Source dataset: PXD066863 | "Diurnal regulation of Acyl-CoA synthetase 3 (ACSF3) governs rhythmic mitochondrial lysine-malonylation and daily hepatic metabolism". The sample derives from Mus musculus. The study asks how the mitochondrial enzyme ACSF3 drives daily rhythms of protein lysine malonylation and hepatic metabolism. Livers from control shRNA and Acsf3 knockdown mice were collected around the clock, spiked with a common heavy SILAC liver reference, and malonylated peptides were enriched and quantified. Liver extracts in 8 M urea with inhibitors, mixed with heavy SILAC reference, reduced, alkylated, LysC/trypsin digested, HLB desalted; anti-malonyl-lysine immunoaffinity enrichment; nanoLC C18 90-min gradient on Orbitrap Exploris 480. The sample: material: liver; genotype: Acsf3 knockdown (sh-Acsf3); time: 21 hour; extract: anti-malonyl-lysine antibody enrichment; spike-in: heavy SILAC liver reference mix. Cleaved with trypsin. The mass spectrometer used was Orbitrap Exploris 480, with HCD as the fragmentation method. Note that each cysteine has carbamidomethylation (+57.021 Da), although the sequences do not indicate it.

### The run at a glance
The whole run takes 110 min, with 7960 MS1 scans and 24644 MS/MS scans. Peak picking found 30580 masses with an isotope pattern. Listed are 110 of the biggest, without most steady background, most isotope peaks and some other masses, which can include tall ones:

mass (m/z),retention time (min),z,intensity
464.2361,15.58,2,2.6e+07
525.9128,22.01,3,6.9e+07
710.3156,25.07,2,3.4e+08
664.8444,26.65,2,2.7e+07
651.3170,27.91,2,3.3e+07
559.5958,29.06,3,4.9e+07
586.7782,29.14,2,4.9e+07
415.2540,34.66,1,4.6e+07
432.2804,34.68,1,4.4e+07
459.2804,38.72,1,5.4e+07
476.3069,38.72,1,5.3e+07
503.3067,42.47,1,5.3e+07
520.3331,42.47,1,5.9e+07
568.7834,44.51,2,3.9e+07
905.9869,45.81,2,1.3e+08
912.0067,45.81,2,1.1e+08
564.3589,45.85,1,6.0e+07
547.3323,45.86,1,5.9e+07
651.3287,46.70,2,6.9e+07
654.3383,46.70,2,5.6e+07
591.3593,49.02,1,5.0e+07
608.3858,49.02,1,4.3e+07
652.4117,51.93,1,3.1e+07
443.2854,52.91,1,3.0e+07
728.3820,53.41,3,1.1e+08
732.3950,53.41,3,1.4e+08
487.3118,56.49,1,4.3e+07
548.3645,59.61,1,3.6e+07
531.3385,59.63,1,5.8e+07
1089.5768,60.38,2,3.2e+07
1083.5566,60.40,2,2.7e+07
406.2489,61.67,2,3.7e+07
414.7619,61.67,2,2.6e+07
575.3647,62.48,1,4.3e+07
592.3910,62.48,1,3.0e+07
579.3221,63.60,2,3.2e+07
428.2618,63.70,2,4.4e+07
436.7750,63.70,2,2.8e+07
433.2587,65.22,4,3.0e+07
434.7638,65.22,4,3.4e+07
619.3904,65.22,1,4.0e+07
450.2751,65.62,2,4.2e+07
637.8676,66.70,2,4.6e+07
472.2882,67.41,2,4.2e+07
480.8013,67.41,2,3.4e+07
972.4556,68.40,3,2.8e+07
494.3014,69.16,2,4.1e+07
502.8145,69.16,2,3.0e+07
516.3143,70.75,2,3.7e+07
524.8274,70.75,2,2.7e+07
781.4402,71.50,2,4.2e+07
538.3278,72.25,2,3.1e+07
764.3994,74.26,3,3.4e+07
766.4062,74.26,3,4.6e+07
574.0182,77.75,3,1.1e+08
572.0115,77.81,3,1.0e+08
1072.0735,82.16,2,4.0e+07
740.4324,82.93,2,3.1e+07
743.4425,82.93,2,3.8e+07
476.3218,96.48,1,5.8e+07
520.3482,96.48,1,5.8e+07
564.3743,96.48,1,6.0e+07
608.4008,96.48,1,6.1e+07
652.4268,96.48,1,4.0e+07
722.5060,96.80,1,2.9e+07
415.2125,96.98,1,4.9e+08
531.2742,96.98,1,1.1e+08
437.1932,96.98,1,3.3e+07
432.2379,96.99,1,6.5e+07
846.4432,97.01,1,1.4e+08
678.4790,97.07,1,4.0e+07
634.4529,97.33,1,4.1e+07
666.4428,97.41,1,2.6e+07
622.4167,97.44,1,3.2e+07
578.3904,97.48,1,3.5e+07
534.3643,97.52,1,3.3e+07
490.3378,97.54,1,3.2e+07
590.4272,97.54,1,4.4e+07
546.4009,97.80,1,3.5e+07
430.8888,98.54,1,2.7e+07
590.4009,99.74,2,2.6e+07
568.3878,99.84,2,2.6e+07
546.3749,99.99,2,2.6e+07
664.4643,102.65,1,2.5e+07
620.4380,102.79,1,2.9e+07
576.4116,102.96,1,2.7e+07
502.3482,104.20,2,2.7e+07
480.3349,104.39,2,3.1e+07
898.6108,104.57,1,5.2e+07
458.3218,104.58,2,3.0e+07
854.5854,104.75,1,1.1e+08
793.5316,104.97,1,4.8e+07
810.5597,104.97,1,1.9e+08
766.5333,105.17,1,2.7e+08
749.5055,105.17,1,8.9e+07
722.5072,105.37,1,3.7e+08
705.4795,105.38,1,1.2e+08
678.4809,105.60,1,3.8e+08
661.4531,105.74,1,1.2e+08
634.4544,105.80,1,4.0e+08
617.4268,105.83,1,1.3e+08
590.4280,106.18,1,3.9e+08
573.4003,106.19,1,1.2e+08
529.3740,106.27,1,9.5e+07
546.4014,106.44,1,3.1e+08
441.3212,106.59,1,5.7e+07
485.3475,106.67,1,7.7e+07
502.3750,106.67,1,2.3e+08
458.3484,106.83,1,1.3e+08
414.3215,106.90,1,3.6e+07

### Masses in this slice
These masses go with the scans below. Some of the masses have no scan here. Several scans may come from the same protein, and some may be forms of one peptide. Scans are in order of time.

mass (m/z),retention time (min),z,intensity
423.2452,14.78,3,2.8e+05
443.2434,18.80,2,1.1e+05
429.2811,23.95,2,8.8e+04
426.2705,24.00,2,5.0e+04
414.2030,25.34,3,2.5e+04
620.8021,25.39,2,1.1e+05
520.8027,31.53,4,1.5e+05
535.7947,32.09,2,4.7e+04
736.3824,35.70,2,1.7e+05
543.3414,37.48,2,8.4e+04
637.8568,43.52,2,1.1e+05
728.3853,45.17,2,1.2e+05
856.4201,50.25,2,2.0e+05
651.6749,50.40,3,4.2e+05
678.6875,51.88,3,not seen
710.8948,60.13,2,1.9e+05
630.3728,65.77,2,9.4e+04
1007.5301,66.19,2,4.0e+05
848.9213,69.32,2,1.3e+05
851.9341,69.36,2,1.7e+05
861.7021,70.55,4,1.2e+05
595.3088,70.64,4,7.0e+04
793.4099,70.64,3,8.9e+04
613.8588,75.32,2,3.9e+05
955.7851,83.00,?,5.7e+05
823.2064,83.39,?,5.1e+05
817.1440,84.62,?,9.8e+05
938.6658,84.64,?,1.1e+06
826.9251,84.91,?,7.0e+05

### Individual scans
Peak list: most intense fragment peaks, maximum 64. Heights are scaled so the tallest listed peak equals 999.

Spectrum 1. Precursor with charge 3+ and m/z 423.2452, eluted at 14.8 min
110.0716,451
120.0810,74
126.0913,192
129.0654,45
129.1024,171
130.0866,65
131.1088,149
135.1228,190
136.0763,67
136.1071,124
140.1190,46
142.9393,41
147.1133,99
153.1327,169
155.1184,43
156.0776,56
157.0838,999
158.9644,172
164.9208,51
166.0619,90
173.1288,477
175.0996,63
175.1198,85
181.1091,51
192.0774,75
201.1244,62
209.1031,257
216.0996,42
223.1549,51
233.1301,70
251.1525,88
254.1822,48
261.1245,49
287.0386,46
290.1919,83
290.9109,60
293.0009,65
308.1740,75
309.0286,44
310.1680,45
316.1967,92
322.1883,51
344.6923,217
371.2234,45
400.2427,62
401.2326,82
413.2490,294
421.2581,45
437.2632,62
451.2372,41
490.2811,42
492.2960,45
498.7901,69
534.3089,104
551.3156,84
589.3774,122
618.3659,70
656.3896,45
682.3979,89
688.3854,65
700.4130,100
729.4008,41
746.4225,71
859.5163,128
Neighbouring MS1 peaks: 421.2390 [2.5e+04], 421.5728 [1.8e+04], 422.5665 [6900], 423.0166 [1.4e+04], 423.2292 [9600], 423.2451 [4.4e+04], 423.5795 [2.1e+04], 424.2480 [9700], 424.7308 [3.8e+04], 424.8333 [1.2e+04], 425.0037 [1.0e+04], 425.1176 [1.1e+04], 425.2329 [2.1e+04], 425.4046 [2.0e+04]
Ion assignments: {"153.13": "y1 +K(+6.02)", "290.19": "y2 +H", "618.37": "y5 +TVQ", "746.42": "y6 +Q", "859.52": "y7 +I", "498.79": "y8 2+ +H", "534.31": "y9 2+ +A", "201.12": "b2 +TV", "135.12": "y1-H2O", "136.11": "y1-NH3", "400.24": "y3-H2O", "729.40": "y6-NH3", "421.26": "y7-H2O 2+", "490.28": "y8-NH3 2+", "173.13": "a2", "308.17": "VAH internal", "322.19": "AHI internal", "110.07": "immonium H"}
Sequence: TVAHIQTVQHK(+6.02) (0.99)
Source protein: Long-chain specific acyl-CoA dehydrogenase, mitochondrial (Acadl, P51174)

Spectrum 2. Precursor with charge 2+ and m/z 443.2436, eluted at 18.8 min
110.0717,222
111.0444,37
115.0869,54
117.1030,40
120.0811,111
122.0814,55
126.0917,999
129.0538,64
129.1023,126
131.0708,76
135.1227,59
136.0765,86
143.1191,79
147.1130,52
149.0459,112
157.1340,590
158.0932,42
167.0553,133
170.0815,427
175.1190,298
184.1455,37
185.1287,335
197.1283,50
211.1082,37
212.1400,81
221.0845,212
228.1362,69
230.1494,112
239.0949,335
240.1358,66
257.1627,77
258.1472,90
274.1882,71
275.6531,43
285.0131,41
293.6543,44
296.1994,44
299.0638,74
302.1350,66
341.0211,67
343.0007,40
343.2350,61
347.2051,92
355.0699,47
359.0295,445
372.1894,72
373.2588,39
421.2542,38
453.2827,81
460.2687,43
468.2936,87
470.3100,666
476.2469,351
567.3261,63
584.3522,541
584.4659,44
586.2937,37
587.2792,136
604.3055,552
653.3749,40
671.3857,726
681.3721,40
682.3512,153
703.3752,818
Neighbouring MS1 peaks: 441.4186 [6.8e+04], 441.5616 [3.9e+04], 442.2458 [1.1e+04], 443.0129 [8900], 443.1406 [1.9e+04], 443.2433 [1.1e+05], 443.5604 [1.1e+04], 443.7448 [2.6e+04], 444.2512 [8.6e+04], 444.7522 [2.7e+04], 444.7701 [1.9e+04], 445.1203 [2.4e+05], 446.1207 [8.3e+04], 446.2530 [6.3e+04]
Ion assignments: {"175.12": "y1 +R", "274.19": "y2 +V", "373.26": "y3 +V", "470.31": "y4 +P", "584.35": "y5 +N", "671.39": "y6 +S", "302.14": "b2 +K(+86.00)S", "158.09": "y1-NH3", "257.16": "y2-NH3", "453.28": "y4-NH3", "567.33": "y5-NH3", "653.37": "y6-H2O", "296.20": "PVV internal"}
Sequence: K(+86.00)SNPVVR (0.99)
Source protein: NADH-cytochrome b5 reductase 3 (Cyb5r3, Q9DCN2)

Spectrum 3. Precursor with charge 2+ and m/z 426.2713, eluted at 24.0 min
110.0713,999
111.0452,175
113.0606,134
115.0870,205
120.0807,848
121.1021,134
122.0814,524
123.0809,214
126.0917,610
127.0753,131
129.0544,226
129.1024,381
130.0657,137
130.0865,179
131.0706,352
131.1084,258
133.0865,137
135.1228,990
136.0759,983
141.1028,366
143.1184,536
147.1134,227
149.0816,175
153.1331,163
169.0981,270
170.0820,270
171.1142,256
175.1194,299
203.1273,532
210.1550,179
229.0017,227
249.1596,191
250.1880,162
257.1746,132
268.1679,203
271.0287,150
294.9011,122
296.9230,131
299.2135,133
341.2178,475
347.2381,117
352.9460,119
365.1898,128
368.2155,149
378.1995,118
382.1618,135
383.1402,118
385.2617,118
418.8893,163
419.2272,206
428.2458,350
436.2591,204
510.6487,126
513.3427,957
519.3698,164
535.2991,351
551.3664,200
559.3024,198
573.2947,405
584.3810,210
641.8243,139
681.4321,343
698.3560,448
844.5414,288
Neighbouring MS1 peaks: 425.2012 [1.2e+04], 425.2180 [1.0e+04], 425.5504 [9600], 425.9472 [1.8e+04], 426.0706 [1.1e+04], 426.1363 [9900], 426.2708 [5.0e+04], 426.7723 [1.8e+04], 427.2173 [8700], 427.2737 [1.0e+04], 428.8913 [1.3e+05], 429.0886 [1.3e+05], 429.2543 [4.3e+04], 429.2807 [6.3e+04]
Ion assignments: {"147.11": "y1 +K", "513.34": "y5", "257.17": "y5 2+", "584.38": "y6 +A", "681.43": "y7 +P", "341.22": "y7 2+", "171.11": "b2 +VA", "268.17": "b3 +P", "436.26": "b5 +AP", "129.10": "y1-H2O", "130.09": "y1-NH3", "143.12": "a2"}
Sequence: VAPAPAVVK (0.95)
Source protein: Large ribosomal subunit protein eL8 (Rpl7a, P12970)

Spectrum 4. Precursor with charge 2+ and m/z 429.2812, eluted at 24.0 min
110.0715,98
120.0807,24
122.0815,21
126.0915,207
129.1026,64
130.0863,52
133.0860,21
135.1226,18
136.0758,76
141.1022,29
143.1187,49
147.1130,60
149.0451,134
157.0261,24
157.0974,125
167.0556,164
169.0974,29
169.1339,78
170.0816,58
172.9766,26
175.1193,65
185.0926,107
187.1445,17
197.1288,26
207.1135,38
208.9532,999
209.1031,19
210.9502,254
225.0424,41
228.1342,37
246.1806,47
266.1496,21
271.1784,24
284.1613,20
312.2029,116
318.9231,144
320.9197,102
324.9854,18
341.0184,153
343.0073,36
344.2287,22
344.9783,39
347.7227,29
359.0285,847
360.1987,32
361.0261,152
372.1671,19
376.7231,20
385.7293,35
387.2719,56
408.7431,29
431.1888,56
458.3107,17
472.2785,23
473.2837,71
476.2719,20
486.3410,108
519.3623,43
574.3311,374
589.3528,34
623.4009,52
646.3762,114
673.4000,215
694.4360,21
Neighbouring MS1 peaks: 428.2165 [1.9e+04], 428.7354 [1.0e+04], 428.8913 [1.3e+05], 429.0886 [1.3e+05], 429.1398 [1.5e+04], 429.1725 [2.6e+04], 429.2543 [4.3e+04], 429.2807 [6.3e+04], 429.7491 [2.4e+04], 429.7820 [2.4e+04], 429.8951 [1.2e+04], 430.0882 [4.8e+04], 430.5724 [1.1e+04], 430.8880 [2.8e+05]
Ion assignments: {"519.36": "y5", "344.23": "y7 2+ +PA", "135.12": "y1-H2O", "143.12": "a2"}
Sequence: VAPAPAVVK(+6.02) (0.25); else KNRAVIR picked at isotope +1 (0.10)
Different peptides fit this precursor.
Source protein: Large ribosomal subunit protein eL8 (Rpl7a, P12970), if the peptide is right

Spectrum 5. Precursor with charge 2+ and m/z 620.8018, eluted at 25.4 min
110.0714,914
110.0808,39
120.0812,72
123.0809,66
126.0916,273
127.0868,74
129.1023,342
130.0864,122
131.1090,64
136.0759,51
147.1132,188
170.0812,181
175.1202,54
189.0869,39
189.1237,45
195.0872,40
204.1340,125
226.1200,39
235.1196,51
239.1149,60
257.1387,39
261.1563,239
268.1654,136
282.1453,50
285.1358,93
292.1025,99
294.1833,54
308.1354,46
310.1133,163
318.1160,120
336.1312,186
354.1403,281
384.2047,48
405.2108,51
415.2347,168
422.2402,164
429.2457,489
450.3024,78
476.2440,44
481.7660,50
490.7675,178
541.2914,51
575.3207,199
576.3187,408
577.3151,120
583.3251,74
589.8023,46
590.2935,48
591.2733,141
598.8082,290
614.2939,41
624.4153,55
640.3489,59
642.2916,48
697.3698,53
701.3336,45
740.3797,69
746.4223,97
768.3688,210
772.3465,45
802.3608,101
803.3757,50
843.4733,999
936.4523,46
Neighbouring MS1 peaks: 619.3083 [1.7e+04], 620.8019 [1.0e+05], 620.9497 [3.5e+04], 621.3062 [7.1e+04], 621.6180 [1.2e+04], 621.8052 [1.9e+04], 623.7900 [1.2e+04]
Ion assignments: {"147.11": "y1 +K", "204.13": "y2 +G", "261.16": "y3 +G", "429.25": "y5 +PA", "576.32": "y6 +F", "354.14": "b3 +DTH", "129.10": "y1-H2O", "130.09": "y1-NH3", "336.13": "b3-H2O", "189.09": "a2", "226.12": "PAG internal", "110.07": "immonium H", "120.08": "immonium F"}
Sequence: DTHPK(+86.00)FPAGGK (0.99)
Source protein: NADH-cytochrome b5 reductase 3 (Cyb5r3, Q9DCN2)

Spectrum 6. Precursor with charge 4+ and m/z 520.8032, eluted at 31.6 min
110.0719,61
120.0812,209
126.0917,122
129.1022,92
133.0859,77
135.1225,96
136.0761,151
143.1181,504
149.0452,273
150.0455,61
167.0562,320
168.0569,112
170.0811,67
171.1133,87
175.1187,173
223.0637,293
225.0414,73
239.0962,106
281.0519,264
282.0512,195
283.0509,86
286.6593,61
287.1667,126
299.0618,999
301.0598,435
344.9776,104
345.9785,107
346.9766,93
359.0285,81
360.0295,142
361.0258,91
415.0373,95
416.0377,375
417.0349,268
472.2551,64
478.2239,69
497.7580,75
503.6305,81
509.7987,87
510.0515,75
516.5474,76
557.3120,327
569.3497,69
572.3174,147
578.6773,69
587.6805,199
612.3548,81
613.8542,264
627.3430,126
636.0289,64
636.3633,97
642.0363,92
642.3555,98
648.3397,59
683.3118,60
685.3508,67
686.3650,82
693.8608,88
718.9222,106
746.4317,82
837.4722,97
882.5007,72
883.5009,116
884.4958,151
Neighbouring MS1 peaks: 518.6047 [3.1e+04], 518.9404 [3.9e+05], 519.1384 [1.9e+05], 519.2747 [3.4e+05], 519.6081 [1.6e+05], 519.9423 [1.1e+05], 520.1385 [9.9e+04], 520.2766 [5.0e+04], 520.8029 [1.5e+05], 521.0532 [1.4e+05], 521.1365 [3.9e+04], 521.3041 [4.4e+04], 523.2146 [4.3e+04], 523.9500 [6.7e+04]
Ion assignments: {"175.12": "y1 +R", "572.32": "y5", "286.66": "y5 2+", "686.37": "y6 +N", "472.26": "y8 2+ +TR", "557.31": "y10 2+ +AV", "613.85": "y11 2+ +I", "718.92": "y13 2+ +PI", "587.68": "y16 3+ +PRA", "287.17": "b4 2+", "569.35": "b10 2+", "503.63": "b13 3+ +TRN", "578.68": "b15 3+ +PQ", "612.35": "b16 3+ +T", "636.03": "b17 3+ +A", "627.34": "b5-NH3", "837.47": "b7-NH3", "746.43": "b13-NH3 2+", "516.55": "prec-NH3 4+", "136.08": "immonium Y", "636.36": "b17 3+ M+1"}
Sequence: YRPRAPIIAVTRNPQTAR (0.99)
Source protein: Pyruvate kinase PKM (Pkm, P52480)

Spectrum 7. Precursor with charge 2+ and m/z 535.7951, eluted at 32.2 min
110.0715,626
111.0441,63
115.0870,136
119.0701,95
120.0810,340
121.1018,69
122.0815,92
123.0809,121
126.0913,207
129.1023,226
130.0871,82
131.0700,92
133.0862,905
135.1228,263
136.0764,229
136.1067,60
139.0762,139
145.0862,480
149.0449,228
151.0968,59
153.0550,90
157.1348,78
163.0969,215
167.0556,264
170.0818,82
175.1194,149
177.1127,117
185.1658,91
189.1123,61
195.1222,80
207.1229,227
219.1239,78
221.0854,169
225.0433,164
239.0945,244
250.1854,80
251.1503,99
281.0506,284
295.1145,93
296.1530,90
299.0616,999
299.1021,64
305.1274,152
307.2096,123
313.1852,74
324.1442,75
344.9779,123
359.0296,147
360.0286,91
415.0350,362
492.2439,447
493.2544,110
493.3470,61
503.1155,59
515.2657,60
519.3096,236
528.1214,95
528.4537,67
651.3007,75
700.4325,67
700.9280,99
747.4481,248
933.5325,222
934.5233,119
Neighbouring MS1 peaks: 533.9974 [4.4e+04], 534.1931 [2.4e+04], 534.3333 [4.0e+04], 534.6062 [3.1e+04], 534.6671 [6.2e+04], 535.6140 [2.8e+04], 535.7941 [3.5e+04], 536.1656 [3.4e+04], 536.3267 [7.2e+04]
Ion assignments: {"250.19": "y2 +PK(+6.02)", "307.21": "y3 +G", "747.45": "y8", "933.53": "y9 +W", "324.14": "b2 +HW", "651.30": "b6", "135.12": "y1-H2O", "136.11": "y1-NH3", "296.15": "a2", "110.07": "immonium H"}
Sequence: HWGGNVLGPK(+6.02) (0.70)
Source protein: Large ribosomal subunit protein eL8 (Rpl7a, P12970), if the peptide is right

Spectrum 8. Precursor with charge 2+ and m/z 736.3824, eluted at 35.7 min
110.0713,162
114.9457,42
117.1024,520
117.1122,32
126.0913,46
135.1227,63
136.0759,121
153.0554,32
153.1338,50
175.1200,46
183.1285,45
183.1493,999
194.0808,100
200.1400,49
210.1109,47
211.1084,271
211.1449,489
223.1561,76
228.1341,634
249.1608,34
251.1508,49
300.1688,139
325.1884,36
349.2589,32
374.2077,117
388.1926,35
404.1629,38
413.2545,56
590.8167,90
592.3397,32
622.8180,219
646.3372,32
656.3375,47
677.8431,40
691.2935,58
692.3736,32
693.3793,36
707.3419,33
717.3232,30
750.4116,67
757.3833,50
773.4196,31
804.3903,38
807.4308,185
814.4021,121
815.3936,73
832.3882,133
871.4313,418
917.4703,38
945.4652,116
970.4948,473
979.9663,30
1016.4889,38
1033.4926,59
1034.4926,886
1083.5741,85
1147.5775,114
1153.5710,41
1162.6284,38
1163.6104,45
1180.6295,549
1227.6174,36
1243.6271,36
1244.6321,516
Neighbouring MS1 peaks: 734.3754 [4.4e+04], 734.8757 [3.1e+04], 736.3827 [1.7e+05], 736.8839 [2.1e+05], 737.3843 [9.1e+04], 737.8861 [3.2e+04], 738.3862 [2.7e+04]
Ion assignments: {"153.13": "y1 +K(+6.02)", "300.17": "y2 +M(+15.99)", "413.25": "y3 +I", "656.34": "y5 +NE", "757.38": "y6 +T", "814.40": "y7 +G", "871.43": "y8 +G", "1034.49": "y9 +Y", "1147.58": "y10 +I", "1244.63": "y11 +P", "622.82": "y11 2+", "228.13": "b2 +VQ", "325.19": "b3 +P", "135.12": "y1-H2O", "592.34": "y5-CH4SO", "750.41": "y7-CH4SO", "807.43": "y8-CH4SO", "970.49": "y9-CH4SO", "1016.49": "y9-H2O", "1083.57": "y10-CH4SO", "1180.63": "y11-CH4SO", "1227.62": "y11-NH3", "590.82": "y11-CH4SO 2+", "677.84": "y12-H2O 2+", "211.11": "b2-NH3", "200.14": "a2", "183.15": "PI-CO internal", "211.14": "PI internal", "374.21": "PIY internal", "136.08": "immonium Y"}
Sequence: VQPIYGGTNEIM(+15.99)K(+6.02) (0.99)
Source protein: Long-chain specific acyl-CoA dehydrogenase, mitochondrial (Acadl, P51174)

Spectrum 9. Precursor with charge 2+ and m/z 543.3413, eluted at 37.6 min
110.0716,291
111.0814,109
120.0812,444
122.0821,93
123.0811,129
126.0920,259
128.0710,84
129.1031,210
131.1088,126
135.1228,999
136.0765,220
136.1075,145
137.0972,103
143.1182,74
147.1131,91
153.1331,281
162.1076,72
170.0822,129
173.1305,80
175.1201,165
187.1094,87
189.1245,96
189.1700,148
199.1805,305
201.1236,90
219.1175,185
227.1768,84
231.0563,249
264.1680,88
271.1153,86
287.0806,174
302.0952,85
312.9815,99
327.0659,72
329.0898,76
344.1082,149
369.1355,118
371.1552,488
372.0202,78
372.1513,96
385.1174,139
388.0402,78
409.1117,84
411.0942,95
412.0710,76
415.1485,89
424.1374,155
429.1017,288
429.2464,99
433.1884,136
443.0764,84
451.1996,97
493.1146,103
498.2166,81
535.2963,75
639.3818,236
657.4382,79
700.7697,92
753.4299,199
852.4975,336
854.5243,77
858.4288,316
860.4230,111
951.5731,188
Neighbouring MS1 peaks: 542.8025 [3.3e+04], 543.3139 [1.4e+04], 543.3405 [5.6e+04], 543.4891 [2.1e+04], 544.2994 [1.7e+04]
Ion assignments: {"153.13": "y1 +K(+6.02)", "429.25": "y3 +FE", "639.38": "y5 +PL", "753.43": "y6 +N", "852.50": "y7 +V", "951.57": "y8 +V", "657.44": "b6", "135.12": "y1-H2O", "136.11": "y1-NH3", "264.17": "y2-H2O", "120.08": "immonium F"}
Sequence: K(+6.02)VVNPLFEK(+6.02) (0.99)
Source protein: Large ribosomal subunit protein eL8 (Rpl7a, P12970)

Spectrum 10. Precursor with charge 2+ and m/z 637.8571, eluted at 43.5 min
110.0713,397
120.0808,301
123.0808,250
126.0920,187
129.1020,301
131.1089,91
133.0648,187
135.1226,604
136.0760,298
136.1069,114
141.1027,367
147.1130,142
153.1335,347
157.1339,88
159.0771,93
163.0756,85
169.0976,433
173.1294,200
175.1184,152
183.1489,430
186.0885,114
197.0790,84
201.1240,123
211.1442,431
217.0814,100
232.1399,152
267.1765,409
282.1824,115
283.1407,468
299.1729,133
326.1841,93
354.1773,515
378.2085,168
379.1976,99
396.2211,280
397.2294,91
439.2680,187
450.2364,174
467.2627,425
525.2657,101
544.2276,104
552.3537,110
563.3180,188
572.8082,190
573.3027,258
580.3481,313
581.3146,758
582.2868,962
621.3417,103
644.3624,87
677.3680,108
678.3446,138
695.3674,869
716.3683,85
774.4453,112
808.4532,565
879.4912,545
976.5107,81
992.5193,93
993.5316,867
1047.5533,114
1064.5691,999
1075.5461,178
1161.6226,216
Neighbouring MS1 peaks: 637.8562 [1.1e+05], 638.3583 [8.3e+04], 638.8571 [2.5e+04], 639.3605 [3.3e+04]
Ion assignments: {"153.13": "y1 +K(+6.02)", "267.18": "y2 +N", "525.27": "y4 +EE", "582.29": "y5 +G", "695.37": "y6 +L", "808.45": "y7 +L", "993.53": "y9 +NA", "1064.57": "y10 +A", "1161.62": "y11 +P", "581.31": "y11 2+", "211.14": "b2 +LP", "282.18": "b3 +A", "396.22": "b4 +N", "467.26": "b5 +A", "580.35": "b6 +L", "879.49": "b9 +LGE", "135.12": "y1-H2O", "136.11": "y1-NH3", "378.21": "y3-H2O", "678.34": "y6-NH3", "976.51": "y9-NH3", "1047.55": "y10-NH3", "379.20": "b4-NH3", "450.24": "b5-NH3", "563.32": "b6-NH3", "183.15": "a2", "439.27": "a5", "552.35": "a6", "141.10": "PA-CO internal", "169.10": "PA internal", "186.09": "AN internal", "283.14": "PAN internal", "299.17": "NAL internal", "354.18": "PANA internal"}
Sequence: LPANALLGEENK(+6.02) (0.99)
Source protein: Long-chain specific acyl-CoA dehydrogenase, mitochondrial (Acadl, P51174)

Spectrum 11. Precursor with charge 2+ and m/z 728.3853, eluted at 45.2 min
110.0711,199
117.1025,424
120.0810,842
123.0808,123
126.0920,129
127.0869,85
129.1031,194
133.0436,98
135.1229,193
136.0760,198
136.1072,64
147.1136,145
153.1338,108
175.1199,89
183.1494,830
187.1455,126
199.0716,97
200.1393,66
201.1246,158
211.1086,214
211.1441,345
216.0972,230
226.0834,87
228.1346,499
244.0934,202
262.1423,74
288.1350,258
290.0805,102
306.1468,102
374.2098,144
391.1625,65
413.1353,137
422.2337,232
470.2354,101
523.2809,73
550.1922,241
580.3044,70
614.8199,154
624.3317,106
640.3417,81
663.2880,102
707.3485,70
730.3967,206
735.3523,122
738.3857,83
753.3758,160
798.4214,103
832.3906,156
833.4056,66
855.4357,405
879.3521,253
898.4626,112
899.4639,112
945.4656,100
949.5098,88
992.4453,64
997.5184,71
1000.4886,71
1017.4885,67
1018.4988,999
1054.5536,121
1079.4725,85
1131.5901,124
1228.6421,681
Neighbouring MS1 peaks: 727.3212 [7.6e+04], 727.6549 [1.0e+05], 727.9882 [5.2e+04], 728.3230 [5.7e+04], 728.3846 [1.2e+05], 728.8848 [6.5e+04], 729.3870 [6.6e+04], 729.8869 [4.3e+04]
Relative to scan 8, the neutral mass is about 15.99 Da lighter. Shared peaks include scan 8's b2 and y1. Shifted by that mass: that scan's y5 to 640.34, y7 to 798.42, y8 to 855.44, y9 to 1018.50, y10 to 1131.59.
Ion assignments: {"153.13": "y1 +K(+6.02)", "640.34": "y5", "798.42": "y7 +GT", "855.44": "y8 +G", "1018.50": "y9 +Y", "1131.59": "y10 +I", "1228.64": "y11 +P", "614.82": "y11 2+", "228.13": "b2 +VQ", "135.12": "y1-H2O", "136.11": "y1-NH3", "1000.49": "y9-H2O", "211.11": "b2-NH3", "200.14": "a2", "216.10": "GGT internal", "374.21": "PIY internal", "136.08": "immonium Y"}
Sequence: VQPIYGGTNEIMK(+6.02) (0.99)
Source protein: Long-chain specific acyl-CoA dehydrogenase, mitochondrial (Acadl, P51174)

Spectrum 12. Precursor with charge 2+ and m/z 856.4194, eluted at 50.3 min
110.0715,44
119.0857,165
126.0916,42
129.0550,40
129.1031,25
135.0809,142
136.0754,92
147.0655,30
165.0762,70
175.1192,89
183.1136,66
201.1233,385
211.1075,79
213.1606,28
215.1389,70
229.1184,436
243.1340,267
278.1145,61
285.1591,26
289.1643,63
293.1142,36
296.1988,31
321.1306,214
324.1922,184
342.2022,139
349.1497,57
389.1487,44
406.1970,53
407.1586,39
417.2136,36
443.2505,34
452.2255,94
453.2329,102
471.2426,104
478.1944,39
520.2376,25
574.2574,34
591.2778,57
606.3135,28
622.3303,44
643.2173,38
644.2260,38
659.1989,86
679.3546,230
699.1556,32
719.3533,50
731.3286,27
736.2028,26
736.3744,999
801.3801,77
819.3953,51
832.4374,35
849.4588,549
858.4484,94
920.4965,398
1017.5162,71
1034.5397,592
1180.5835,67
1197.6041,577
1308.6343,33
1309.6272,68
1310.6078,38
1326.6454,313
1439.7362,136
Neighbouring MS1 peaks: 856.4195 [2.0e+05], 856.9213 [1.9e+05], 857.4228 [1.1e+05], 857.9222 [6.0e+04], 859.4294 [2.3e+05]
Ion assignments: {"175.12": "y1 +R", "289.16": "y2 +N", "452.23": "y3 +Y", "229.12": "b2 +EV", "342.20": "b3 +L", "471.24": "b4 +E", "819.40": "b7 +YNA", "211.11": "b2-H2O", "324.19": "b3-H2O", "453.23": "b4-H2O", "731.33": "b6-NH3", "801.38": "b7-H2O", "201.12": "a2", "443.25": "a4", "349.15": "YNA internal", "389.15": "EYN-H2O internal", "406.20": "LEY internal", "407.16": "EYN internal", "478.19": "EYNA internal", "520.24": "LEYN internal", "136.08": "immonium Y"}
Sequence: EVLEYNALGGK(+86.00)YNR (0.99)
Source protein: Farnesyl pyrophosphate synthase (Fdps, Q920E5)

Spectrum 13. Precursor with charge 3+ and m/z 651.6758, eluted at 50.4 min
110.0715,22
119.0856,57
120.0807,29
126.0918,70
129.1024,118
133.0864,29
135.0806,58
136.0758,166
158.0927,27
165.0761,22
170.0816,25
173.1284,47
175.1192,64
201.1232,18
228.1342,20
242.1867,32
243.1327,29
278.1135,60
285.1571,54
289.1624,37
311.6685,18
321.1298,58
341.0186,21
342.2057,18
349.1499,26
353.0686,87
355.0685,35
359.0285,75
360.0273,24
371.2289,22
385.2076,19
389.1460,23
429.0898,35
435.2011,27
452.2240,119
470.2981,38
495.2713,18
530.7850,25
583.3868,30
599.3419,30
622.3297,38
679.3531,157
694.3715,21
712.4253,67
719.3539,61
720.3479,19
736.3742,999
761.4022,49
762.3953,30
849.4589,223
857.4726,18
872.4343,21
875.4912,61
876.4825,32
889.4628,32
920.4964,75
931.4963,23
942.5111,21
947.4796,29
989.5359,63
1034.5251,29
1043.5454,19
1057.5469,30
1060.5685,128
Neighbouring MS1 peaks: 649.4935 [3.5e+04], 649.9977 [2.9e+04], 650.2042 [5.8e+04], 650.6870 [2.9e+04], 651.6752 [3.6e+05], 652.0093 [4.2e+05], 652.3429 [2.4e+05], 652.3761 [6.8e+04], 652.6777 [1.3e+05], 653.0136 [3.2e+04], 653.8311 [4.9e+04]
Relative to scan 12, the neutral mass is about 241.18 Da heavier. The peaks in common include that scan's y1, y2 and y3. Moved by the same mass: scan 12's b2 to 470.30 (b4 here), b3 to 583.39 (b5 here), b4 to 712.43 (b6 here), b7 to 1060.57 (b9 here).
Ion assignments: {"175.12": "y1 +R", "289.16": "y2 +N", "452.22": "y3 +Y", "242.19": "b2 +LK", "371.23": "b3 +E", "470.30": "b4 +V", "583.39": "b5 +L", "712.43": "b6 +E", "875.49": "b7 +Y", "989.54": "b8 +N", "495.27": "b8 2+", "1060.57": "b9 +A", "530.79": "b9 2+", "158.09": "y1-NH3", "435.20": "y3-NH3", "857.47": "b7-H2O", "1043.55": "b9-NH3", "228.13": "LGG internal", "342.21": "EVL internal", "349.15": "YNA internal", "136.08": "immonium Y"}
Sequence: LKEVLEYNALGGK(+86.00)YNR (0.99)
Source protein: Farnesyl pyrophosphate synthase (Fdps, Q920E5)

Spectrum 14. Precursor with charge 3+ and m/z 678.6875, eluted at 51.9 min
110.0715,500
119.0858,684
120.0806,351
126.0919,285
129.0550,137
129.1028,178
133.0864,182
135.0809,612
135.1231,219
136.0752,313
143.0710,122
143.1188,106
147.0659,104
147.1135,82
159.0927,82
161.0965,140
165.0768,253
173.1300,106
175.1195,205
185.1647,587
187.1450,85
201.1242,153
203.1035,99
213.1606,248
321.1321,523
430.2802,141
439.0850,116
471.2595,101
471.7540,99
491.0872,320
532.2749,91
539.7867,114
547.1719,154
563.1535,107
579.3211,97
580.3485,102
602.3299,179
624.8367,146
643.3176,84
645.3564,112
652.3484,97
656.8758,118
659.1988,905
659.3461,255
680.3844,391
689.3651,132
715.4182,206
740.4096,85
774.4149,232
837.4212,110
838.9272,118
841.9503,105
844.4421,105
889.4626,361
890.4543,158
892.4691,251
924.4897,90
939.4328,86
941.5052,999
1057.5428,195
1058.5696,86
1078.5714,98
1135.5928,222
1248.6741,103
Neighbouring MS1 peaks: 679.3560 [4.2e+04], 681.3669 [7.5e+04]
Ion assignments: {"175.12": "y1 +R", "430.28": "y4 +AIA", "602.33": "y6 +GD", "715.42": "y7 +I", "941.51": "y9 +PE", "471.26": "y9 2+", "1078.57": "y10 +H", "539.79": "y10 2+", "1135.59": "y11 +G", "1248.67": "y12 +L", "624.84": "y12 2+", "689.37": "y13 2+ +E", "213.16": "b2 +VL", "924.49": "y9-NH3", "185.16": "a2", "110.07": "immonium H"}
Sequence: VLTEK(+86.00)ELGHPEIGDAIAR (0.99)
Source protein: Farnesyl pyrophosphate synthase (Fdps, Q920E5)

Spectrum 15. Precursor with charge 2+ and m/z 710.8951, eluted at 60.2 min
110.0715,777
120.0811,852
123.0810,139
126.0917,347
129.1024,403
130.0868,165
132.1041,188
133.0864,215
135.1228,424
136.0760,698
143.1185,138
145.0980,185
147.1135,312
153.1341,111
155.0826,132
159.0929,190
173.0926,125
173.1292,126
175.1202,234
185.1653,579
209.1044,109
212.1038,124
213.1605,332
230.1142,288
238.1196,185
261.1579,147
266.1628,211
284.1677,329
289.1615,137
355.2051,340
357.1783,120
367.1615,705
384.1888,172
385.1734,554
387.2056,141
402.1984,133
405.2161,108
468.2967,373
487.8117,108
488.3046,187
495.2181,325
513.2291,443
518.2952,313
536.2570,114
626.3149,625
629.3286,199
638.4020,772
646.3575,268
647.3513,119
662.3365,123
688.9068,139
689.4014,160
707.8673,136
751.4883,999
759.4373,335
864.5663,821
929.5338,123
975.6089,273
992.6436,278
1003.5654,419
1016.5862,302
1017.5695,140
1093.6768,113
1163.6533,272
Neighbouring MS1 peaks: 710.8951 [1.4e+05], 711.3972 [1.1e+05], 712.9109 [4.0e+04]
Ion assignments: {"147.11": "y1 +K", "284.17": "y2 +H", "355.21": "y3 +A", "468.30": "y4 +L", "385.17": "b4", "513.23": "b5 +Q", "626.31": "b6 +L", "129.10": "y1-H2O", "130.09": "y1-NH3", "266.16": "y2-H2O", "367.16": "b4-H2O", "495.22": "b5-H2O", "629.33": "b11-NH3 2+", "357.18": "a4", "402.20": "TATQ internal", "110.07": "immonium H"}
Sequence: (-17.03)-QTATQLLK(+86.00)LAHK (0.99)
Source protein: Large ribosomal subunit protein eL8 (Rpl7a, P12970)

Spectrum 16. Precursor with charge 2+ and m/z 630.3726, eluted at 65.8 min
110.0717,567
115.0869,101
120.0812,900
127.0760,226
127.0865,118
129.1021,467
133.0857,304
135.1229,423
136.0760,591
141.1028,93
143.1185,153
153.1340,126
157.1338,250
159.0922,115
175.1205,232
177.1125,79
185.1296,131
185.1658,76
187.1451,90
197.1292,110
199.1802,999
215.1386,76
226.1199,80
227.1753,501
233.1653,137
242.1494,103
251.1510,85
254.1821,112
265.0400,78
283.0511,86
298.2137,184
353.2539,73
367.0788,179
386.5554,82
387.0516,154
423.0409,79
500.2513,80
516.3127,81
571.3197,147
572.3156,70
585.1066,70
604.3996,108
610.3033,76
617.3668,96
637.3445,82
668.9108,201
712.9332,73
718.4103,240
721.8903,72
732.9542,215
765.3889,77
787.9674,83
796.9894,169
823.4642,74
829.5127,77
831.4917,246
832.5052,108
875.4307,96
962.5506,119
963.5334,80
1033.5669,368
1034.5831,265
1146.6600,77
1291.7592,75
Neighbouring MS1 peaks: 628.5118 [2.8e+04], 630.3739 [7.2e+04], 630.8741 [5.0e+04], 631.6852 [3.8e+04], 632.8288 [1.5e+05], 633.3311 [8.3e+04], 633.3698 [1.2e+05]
Ion assignments: {"153.13": "y1 +K(+6.02)", "254.18": "y2 +T", "353.25": "y3 +V", "516.31": "y4 +Y", "617.37": "y5 +T", "718.41": "y6 +T", "831.49": "y7 +L", "962.55": "y8 +M", "1033.57": "y9 +A", "1146.66": "y10 +L", "227.18": "b2 +LL", "298.21": "b3 +A", "135.12": "y1-H2O", "199.18": "a2", "136.08": "immonium Y"}
Sequence: LLAMLTTYVTK(+6.02) (0.99)
Source protein: Protein C19orf12 homolog (Q8WUR0)

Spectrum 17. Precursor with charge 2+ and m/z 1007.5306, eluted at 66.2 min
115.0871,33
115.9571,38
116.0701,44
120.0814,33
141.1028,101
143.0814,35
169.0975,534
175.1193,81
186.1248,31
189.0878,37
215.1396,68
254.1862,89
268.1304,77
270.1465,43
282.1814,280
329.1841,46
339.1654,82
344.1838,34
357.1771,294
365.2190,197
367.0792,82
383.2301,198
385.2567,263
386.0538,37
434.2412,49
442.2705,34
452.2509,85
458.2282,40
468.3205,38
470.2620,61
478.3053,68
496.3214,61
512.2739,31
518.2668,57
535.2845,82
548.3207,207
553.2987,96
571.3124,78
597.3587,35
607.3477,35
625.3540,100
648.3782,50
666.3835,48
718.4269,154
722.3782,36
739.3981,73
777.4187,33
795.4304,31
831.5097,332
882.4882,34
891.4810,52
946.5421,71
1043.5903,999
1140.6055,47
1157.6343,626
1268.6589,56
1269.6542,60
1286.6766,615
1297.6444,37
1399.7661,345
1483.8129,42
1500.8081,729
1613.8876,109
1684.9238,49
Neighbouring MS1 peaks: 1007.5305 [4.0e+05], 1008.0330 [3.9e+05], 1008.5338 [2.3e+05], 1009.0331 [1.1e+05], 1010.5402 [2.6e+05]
Ion assignments: {"175.12": "y1 +R", "385.26": "y3 +PL", "548.32": "y4 +Y", "722.38": "y11 2+", "189.09": "b2 +ST", "357.18": "b4 +PA", "470.26": "b5 +I", "571.31": "b6 +T", "535.28": "y8-H2O 2+", "268.13": "b3-H2O", "339.17": "b4-H2O", "452.25": "b5-H2O", "553.30": "b6-H2O", "666.38": "b7-H2O", "795.43": "b8-H2O", "329.18": "a4", "442.27": "a5"}
Sequence: STPAITLENPDIK(+86.00)YPLR (0.90)
Source protein: NADH-cytochrome b5 reductase 3 (Cyb5r3, Q9DCN2)

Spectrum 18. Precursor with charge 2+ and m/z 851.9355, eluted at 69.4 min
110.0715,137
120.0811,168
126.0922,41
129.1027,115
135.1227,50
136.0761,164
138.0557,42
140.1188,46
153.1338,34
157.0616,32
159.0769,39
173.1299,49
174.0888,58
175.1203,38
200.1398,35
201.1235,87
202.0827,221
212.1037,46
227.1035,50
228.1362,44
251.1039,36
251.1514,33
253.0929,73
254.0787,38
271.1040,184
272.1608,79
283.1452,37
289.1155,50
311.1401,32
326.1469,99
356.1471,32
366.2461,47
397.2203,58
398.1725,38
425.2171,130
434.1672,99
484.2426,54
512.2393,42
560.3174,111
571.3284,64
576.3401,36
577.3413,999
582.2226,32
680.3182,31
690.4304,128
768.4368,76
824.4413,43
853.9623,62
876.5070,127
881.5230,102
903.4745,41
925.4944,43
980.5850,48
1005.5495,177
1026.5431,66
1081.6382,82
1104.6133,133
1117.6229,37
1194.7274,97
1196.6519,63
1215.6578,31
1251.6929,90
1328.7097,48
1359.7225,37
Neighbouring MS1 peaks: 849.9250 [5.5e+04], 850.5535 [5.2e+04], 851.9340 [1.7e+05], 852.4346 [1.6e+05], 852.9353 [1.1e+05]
Ion assignments: {"153.13": "y1 +K(+6.02)", "366.25": "y3 +NV", "577.34": "y5 +PN", "690.43": "y6 +I", "876.51": "y7 +W", "1005.55": "y8 +E", "1104.61": "y9 +V", "1251.69": "y10 +F", "202.08": "b2 +NS", "289.12": "b3 +S", "135.12": "y1-H2O", "560.32": "y5-NH3", "271.10": "b3-H2O", "434.17": "b4-H2O", "582.22": "b5-NH3", "174.09": "a2", "212.10": "PN internal", "251.10": "SY internal", "283.15": "YF-CO internal", "311.14": "YF internal", "326.15": "PNN internal", "398.17": "SYF internal", "425.22": "PNNV internal", "120.08": "immonium F", "136.08": "immonium Y"}
Sequence: NSSYFVEWIPNNVK(+6.02) (0.90)
Source protein: Tubulin beta-4B chain (Tubb4b, P68372) (or a close relative)

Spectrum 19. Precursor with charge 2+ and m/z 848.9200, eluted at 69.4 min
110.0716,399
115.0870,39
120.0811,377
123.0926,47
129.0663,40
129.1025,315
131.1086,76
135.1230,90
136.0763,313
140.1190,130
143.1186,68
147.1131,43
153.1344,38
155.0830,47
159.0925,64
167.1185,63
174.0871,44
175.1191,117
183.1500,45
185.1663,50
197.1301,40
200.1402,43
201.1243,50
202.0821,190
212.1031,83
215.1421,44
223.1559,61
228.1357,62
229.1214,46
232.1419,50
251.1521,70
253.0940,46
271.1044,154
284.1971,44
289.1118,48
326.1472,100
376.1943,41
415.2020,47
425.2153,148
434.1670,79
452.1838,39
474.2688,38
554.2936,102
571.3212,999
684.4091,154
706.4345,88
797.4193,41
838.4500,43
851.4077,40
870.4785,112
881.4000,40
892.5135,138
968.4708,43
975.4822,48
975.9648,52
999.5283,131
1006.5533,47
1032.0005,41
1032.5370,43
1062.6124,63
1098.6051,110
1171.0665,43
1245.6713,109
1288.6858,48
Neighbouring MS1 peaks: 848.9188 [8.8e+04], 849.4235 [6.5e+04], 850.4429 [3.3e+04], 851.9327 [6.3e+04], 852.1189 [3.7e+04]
Against scan 18, the neutral mass is about 6.03 Da lighter. Recurring here: scan 18's b2 and b3. Shifted by that mass: that scan's y5 to 571.32, y6 to 684.41, y7 to 870.48, y8 to 999.53, y9 to 1098.61.
Ion assignments: {"147.11": "y1 +K", "474.27": "y4 +NNV", "571.32": "y5 +P", "684.41": "y6 +I", "870.48": "y7 +W", "999.53": "y8 +E", "1098.61": "y9 +V", "1245.67": "y10 +F", "202.08": "b2 +NS", "289.11": "b3 +S", "452.18": "b4 +Y", "129.10": "y1-H2O", "554.29": "y5-NH3", "271.10": "b3-H2O", "434.17": "b4-H2O", "174.09": "a2", "212.10": "PN internal", "326.15": "PNN internal", "415.20": "VEW internal", "425.22": "PNNV internal", "120.08": "immonium F", "136.08": "immonium Y", "159.09": "immonium W"}
Sequence: NSSYFVEWIPNNVK (0.99)
Source protein: Tubulin beta-4B chain (Tubb4b, P68372) (or a close relative)

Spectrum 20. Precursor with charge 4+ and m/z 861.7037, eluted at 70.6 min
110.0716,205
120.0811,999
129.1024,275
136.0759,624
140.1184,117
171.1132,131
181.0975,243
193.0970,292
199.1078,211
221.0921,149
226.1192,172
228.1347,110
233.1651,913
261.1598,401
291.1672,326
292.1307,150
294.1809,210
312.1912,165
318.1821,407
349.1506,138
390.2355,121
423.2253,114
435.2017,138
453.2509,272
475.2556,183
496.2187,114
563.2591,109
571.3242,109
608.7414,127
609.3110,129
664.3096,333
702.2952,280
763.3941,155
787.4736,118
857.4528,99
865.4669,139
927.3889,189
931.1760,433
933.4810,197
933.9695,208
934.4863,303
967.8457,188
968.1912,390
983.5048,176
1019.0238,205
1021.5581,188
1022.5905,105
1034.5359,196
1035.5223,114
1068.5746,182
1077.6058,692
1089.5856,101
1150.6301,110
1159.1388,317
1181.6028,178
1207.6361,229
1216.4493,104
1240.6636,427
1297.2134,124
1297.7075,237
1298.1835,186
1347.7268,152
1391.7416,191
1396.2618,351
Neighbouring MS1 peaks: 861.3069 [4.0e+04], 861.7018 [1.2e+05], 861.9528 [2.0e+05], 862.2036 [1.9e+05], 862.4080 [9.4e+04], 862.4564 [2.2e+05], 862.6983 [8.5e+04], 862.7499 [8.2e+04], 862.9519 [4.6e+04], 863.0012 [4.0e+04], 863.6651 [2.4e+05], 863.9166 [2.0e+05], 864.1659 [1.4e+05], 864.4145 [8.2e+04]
Ion assignments: {"435.20": "y3 +CQK", "563.26": "y4 +Q", "664.31": "y5 +T", "933.48": "y8 +GLV", "1034.54": "y9 +T", "1181.60": "y10 +F", "1391.74": "y12 +PL", "261.16": "b2 +LF", "318.18": "b3 +G", "609.31": "b5 +YQ", "129.10": "y1-H2O", "233.17": "a2", "857.45": "prec-NH3 4+", "294.18": "PTI-H2O internal", "312.19": "PTI internal", "349.15": "GYQ internal", "475.26": "PTIY internal", "496.22": "FGYQ internal", "120.08": "immonium F", "136.08": "immonium Y"}
Sequence: LFGYQPTIYYPK(+86.00)RPNKPLFTGLVTQCQK (0.55); else LFGYQPTIYYPKRPNK(+86.00)PLFTGLVTQCQK (0.30)
The peaks do not settle the modification site.
Source protein: NAD(P)H-hydrate epimerase (Naxe, Q8K4Z3)

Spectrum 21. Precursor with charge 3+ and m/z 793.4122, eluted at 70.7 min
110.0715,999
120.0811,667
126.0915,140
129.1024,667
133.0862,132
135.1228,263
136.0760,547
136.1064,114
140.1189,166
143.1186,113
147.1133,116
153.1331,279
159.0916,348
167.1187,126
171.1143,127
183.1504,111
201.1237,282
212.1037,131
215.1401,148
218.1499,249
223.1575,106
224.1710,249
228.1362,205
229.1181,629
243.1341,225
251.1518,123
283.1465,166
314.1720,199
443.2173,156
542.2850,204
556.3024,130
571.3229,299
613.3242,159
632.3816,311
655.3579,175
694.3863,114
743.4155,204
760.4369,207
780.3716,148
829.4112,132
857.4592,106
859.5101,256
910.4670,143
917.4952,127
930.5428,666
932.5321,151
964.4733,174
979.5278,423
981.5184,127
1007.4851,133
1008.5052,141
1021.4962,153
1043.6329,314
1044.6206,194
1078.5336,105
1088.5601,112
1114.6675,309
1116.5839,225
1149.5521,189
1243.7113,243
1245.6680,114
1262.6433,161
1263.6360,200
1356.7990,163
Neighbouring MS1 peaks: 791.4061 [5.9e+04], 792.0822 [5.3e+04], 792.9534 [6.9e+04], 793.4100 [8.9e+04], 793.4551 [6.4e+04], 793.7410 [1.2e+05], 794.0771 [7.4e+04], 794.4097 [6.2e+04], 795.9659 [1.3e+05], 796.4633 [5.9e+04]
Ion assignments: {"153.13": "y1 +K(+6.02)", "224.17": "y2 +A", "694.39": "y6", "979.53": "y8 +WV", "1116.58": "y9 +H", "857.46": "y15 2+", "1007.49": "b9", "1078.53": "b10 +A", "1149.55": "b11 +A", "1262.64": "b12 +L", "964.47": "b17 2+", "1021.50": "b18 2+ +N", "135.12": "y1-H2O", "136.11": "y1-NH3", "110.07": "immonium H", "159.09": "immonium W", "1263.64": "b12 M+1"}
Sequence: GNWGHLDQVAALHWVQDNIAK(+6.02) (0.99)
Source protein: Carboxylesterase 1E (Ces1e, Q64176)

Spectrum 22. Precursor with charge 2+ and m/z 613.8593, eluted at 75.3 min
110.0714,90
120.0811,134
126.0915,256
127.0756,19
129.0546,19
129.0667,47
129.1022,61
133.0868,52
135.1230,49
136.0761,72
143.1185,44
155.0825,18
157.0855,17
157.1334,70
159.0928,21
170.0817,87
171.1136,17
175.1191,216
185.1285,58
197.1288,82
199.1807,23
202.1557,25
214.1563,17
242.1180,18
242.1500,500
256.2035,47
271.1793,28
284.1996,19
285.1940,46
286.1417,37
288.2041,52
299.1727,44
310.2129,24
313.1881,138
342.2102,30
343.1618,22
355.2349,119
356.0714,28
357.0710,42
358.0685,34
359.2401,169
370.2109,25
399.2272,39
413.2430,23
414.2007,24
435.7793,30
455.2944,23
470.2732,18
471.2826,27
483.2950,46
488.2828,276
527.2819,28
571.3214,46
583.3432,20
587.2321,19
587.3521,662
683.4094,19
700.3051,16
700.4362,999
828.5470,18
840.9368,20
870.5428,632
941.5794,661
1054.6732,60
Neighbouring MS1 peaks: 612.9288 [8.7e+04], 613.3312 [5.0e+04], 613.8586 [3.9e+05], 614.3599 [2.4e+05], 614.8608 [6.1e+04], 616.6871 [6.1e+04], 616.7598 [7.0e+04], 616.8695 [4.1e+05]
Ion assignments: {"175.12": "y1 +R", "288.20": "y2 +I", "359.24": "y3 +A", "488.28": "y4 +E", "587.35": "y5 +V", "700.44": "y6 +L", "129.07": "b2 +GA", "242.15": "b3 +L", "313.19": "b4 +A", "527.28": "b5 +K(+86.00)", "271.18": "y2-NH3", "342.21": "y3-NH3", "470.27": "y4-H2O", "683.41": "y6-NH3", "214.16": "a3", "285.19": "a4", "157.13": "AL-CO internal", "185.13": "AL internal", "286.14": "AK(+86.00) internal", "399.23": "LAK(+86.00) internal", "413.24": "LVEA internal"}
Sequence: GALAK(+86.00)LVEAIR (0.99)
Source protein: Large ribosomal subunit protein eL8 (Rpl7a, P12970)

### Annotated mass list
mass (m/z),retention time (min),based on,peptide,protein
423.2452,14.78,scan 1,TVAHIQTVQHK(+6.02),Acadl
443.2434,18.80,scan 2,K(+86.00)SNPVVR,Cyb5r3
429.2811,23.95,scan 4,VAPAPAVVK(+6.02) (only a guess),"Rpl7a, if the peptide is right"
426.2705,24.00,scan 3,VAPAPAVVK,Rpl7a
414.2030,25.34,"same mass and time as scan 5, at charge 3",DTHPK(+86.00)FPAGGK,Cyb5r3
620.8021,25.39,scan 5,DTHPK(+86.00)FPAGGK,Cyb5r3
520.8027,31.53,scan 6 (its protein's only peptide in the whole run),YRPRAPIIAVTRNPQTAR,Pkm (rests on one peptide)
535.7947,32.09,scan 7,HWGGNVLGPK(+6.02) (uncertain),"Rpl7a, if the peptide is right"
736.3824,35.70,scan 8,VQPIYGGTNEIM(+15.99)K(+6.02),Acadl
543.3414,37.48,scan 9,K(+6.02)VVNPLFEK(+6.02),Rpl7a
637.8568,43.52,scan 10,LPANALLGEENK(+6.02),Acadl
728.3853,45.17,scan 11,VQPIYGGTNEIMK(+6.02),Acadl
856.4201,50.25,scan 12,EVLEYNALGGK(+86.00)YNR,Fdps
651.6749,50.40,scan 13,LKEVLEYNALGGK(+86.00)YNR,Fdps
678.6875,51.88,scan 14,VLTEK(+86.00)ELGHPEIGDAIAR,Fdps
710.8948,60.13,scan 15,(-17.03)-QTATQLLK(+86.00)LAHK,Rpl7a
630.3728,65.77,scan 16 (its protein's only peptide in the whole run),LLAMLTTYVTK(+6.02),Protein C19orf12 homolog (Q8WUR0) (rests on one peptide)
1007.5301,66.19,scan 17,STPAITLENPDIK(+86.00)YPLR,Cyb5r3
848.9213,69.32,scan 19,NSSYFVEWIPNNVK,Tubb4b (or a close relative)
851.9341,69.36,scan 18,NSSYFVEWIPNNVK(+6.02),Tubb4b (or a close relative)
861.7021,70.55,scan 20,LFGYQPTIYYPK(+86.00)RPNKPLFTGLVTQCQK (site uncertain),Naxe
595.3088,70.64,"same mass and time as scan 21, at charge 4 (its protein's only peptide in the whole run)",GNWGHLDQVAALHWVQDNIAK(+6.02),Ces1e (rests on one peptide)
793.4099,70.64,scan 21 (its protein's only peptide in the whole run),GNWGHLDQVAALHWVQDNIAK(+6.02),Ces1e (rests on one peptide)
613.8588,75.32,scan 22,GALAK(+86.00)LVEAIR,Rpl7a
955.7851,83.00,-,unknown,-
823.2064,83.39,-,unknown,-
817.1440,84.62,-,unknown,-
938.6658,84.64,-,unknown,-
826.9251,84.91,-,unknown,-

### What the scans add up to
- Scans 1, 8, 10 and 11: 3 peptides of Long-chain specific acyl-CoA dehydrogenase, mitochondrial (Acadl, P51174). These scans cover residues 268-279, 323-333 and 407-419 of its 430 residues.
- Scans 2, 5 and 17: 3 peptides of NADH-cytochrome b5 reductase 3 (Cyb5r3, Q9DCN2). These scans cover residues 30-46, 116-126 and 164-170 of its 301 residues.
- Scans 3, 9, 15 and 22: 4 peptides of Large ribosomal subunit protein eL8 (Rpl7a, P12970). These scans cover residues 12-20, 26-34, 90-101 and 213-223 of its 266 residues. Scans 4 and 7 may belong here too.
- Scans 12, 13 and 14: 3 peptides of Farnesyl pyrophosphate synthase (Fdps, Q920E5). These scans cover residues 27-60 of its 353 residues.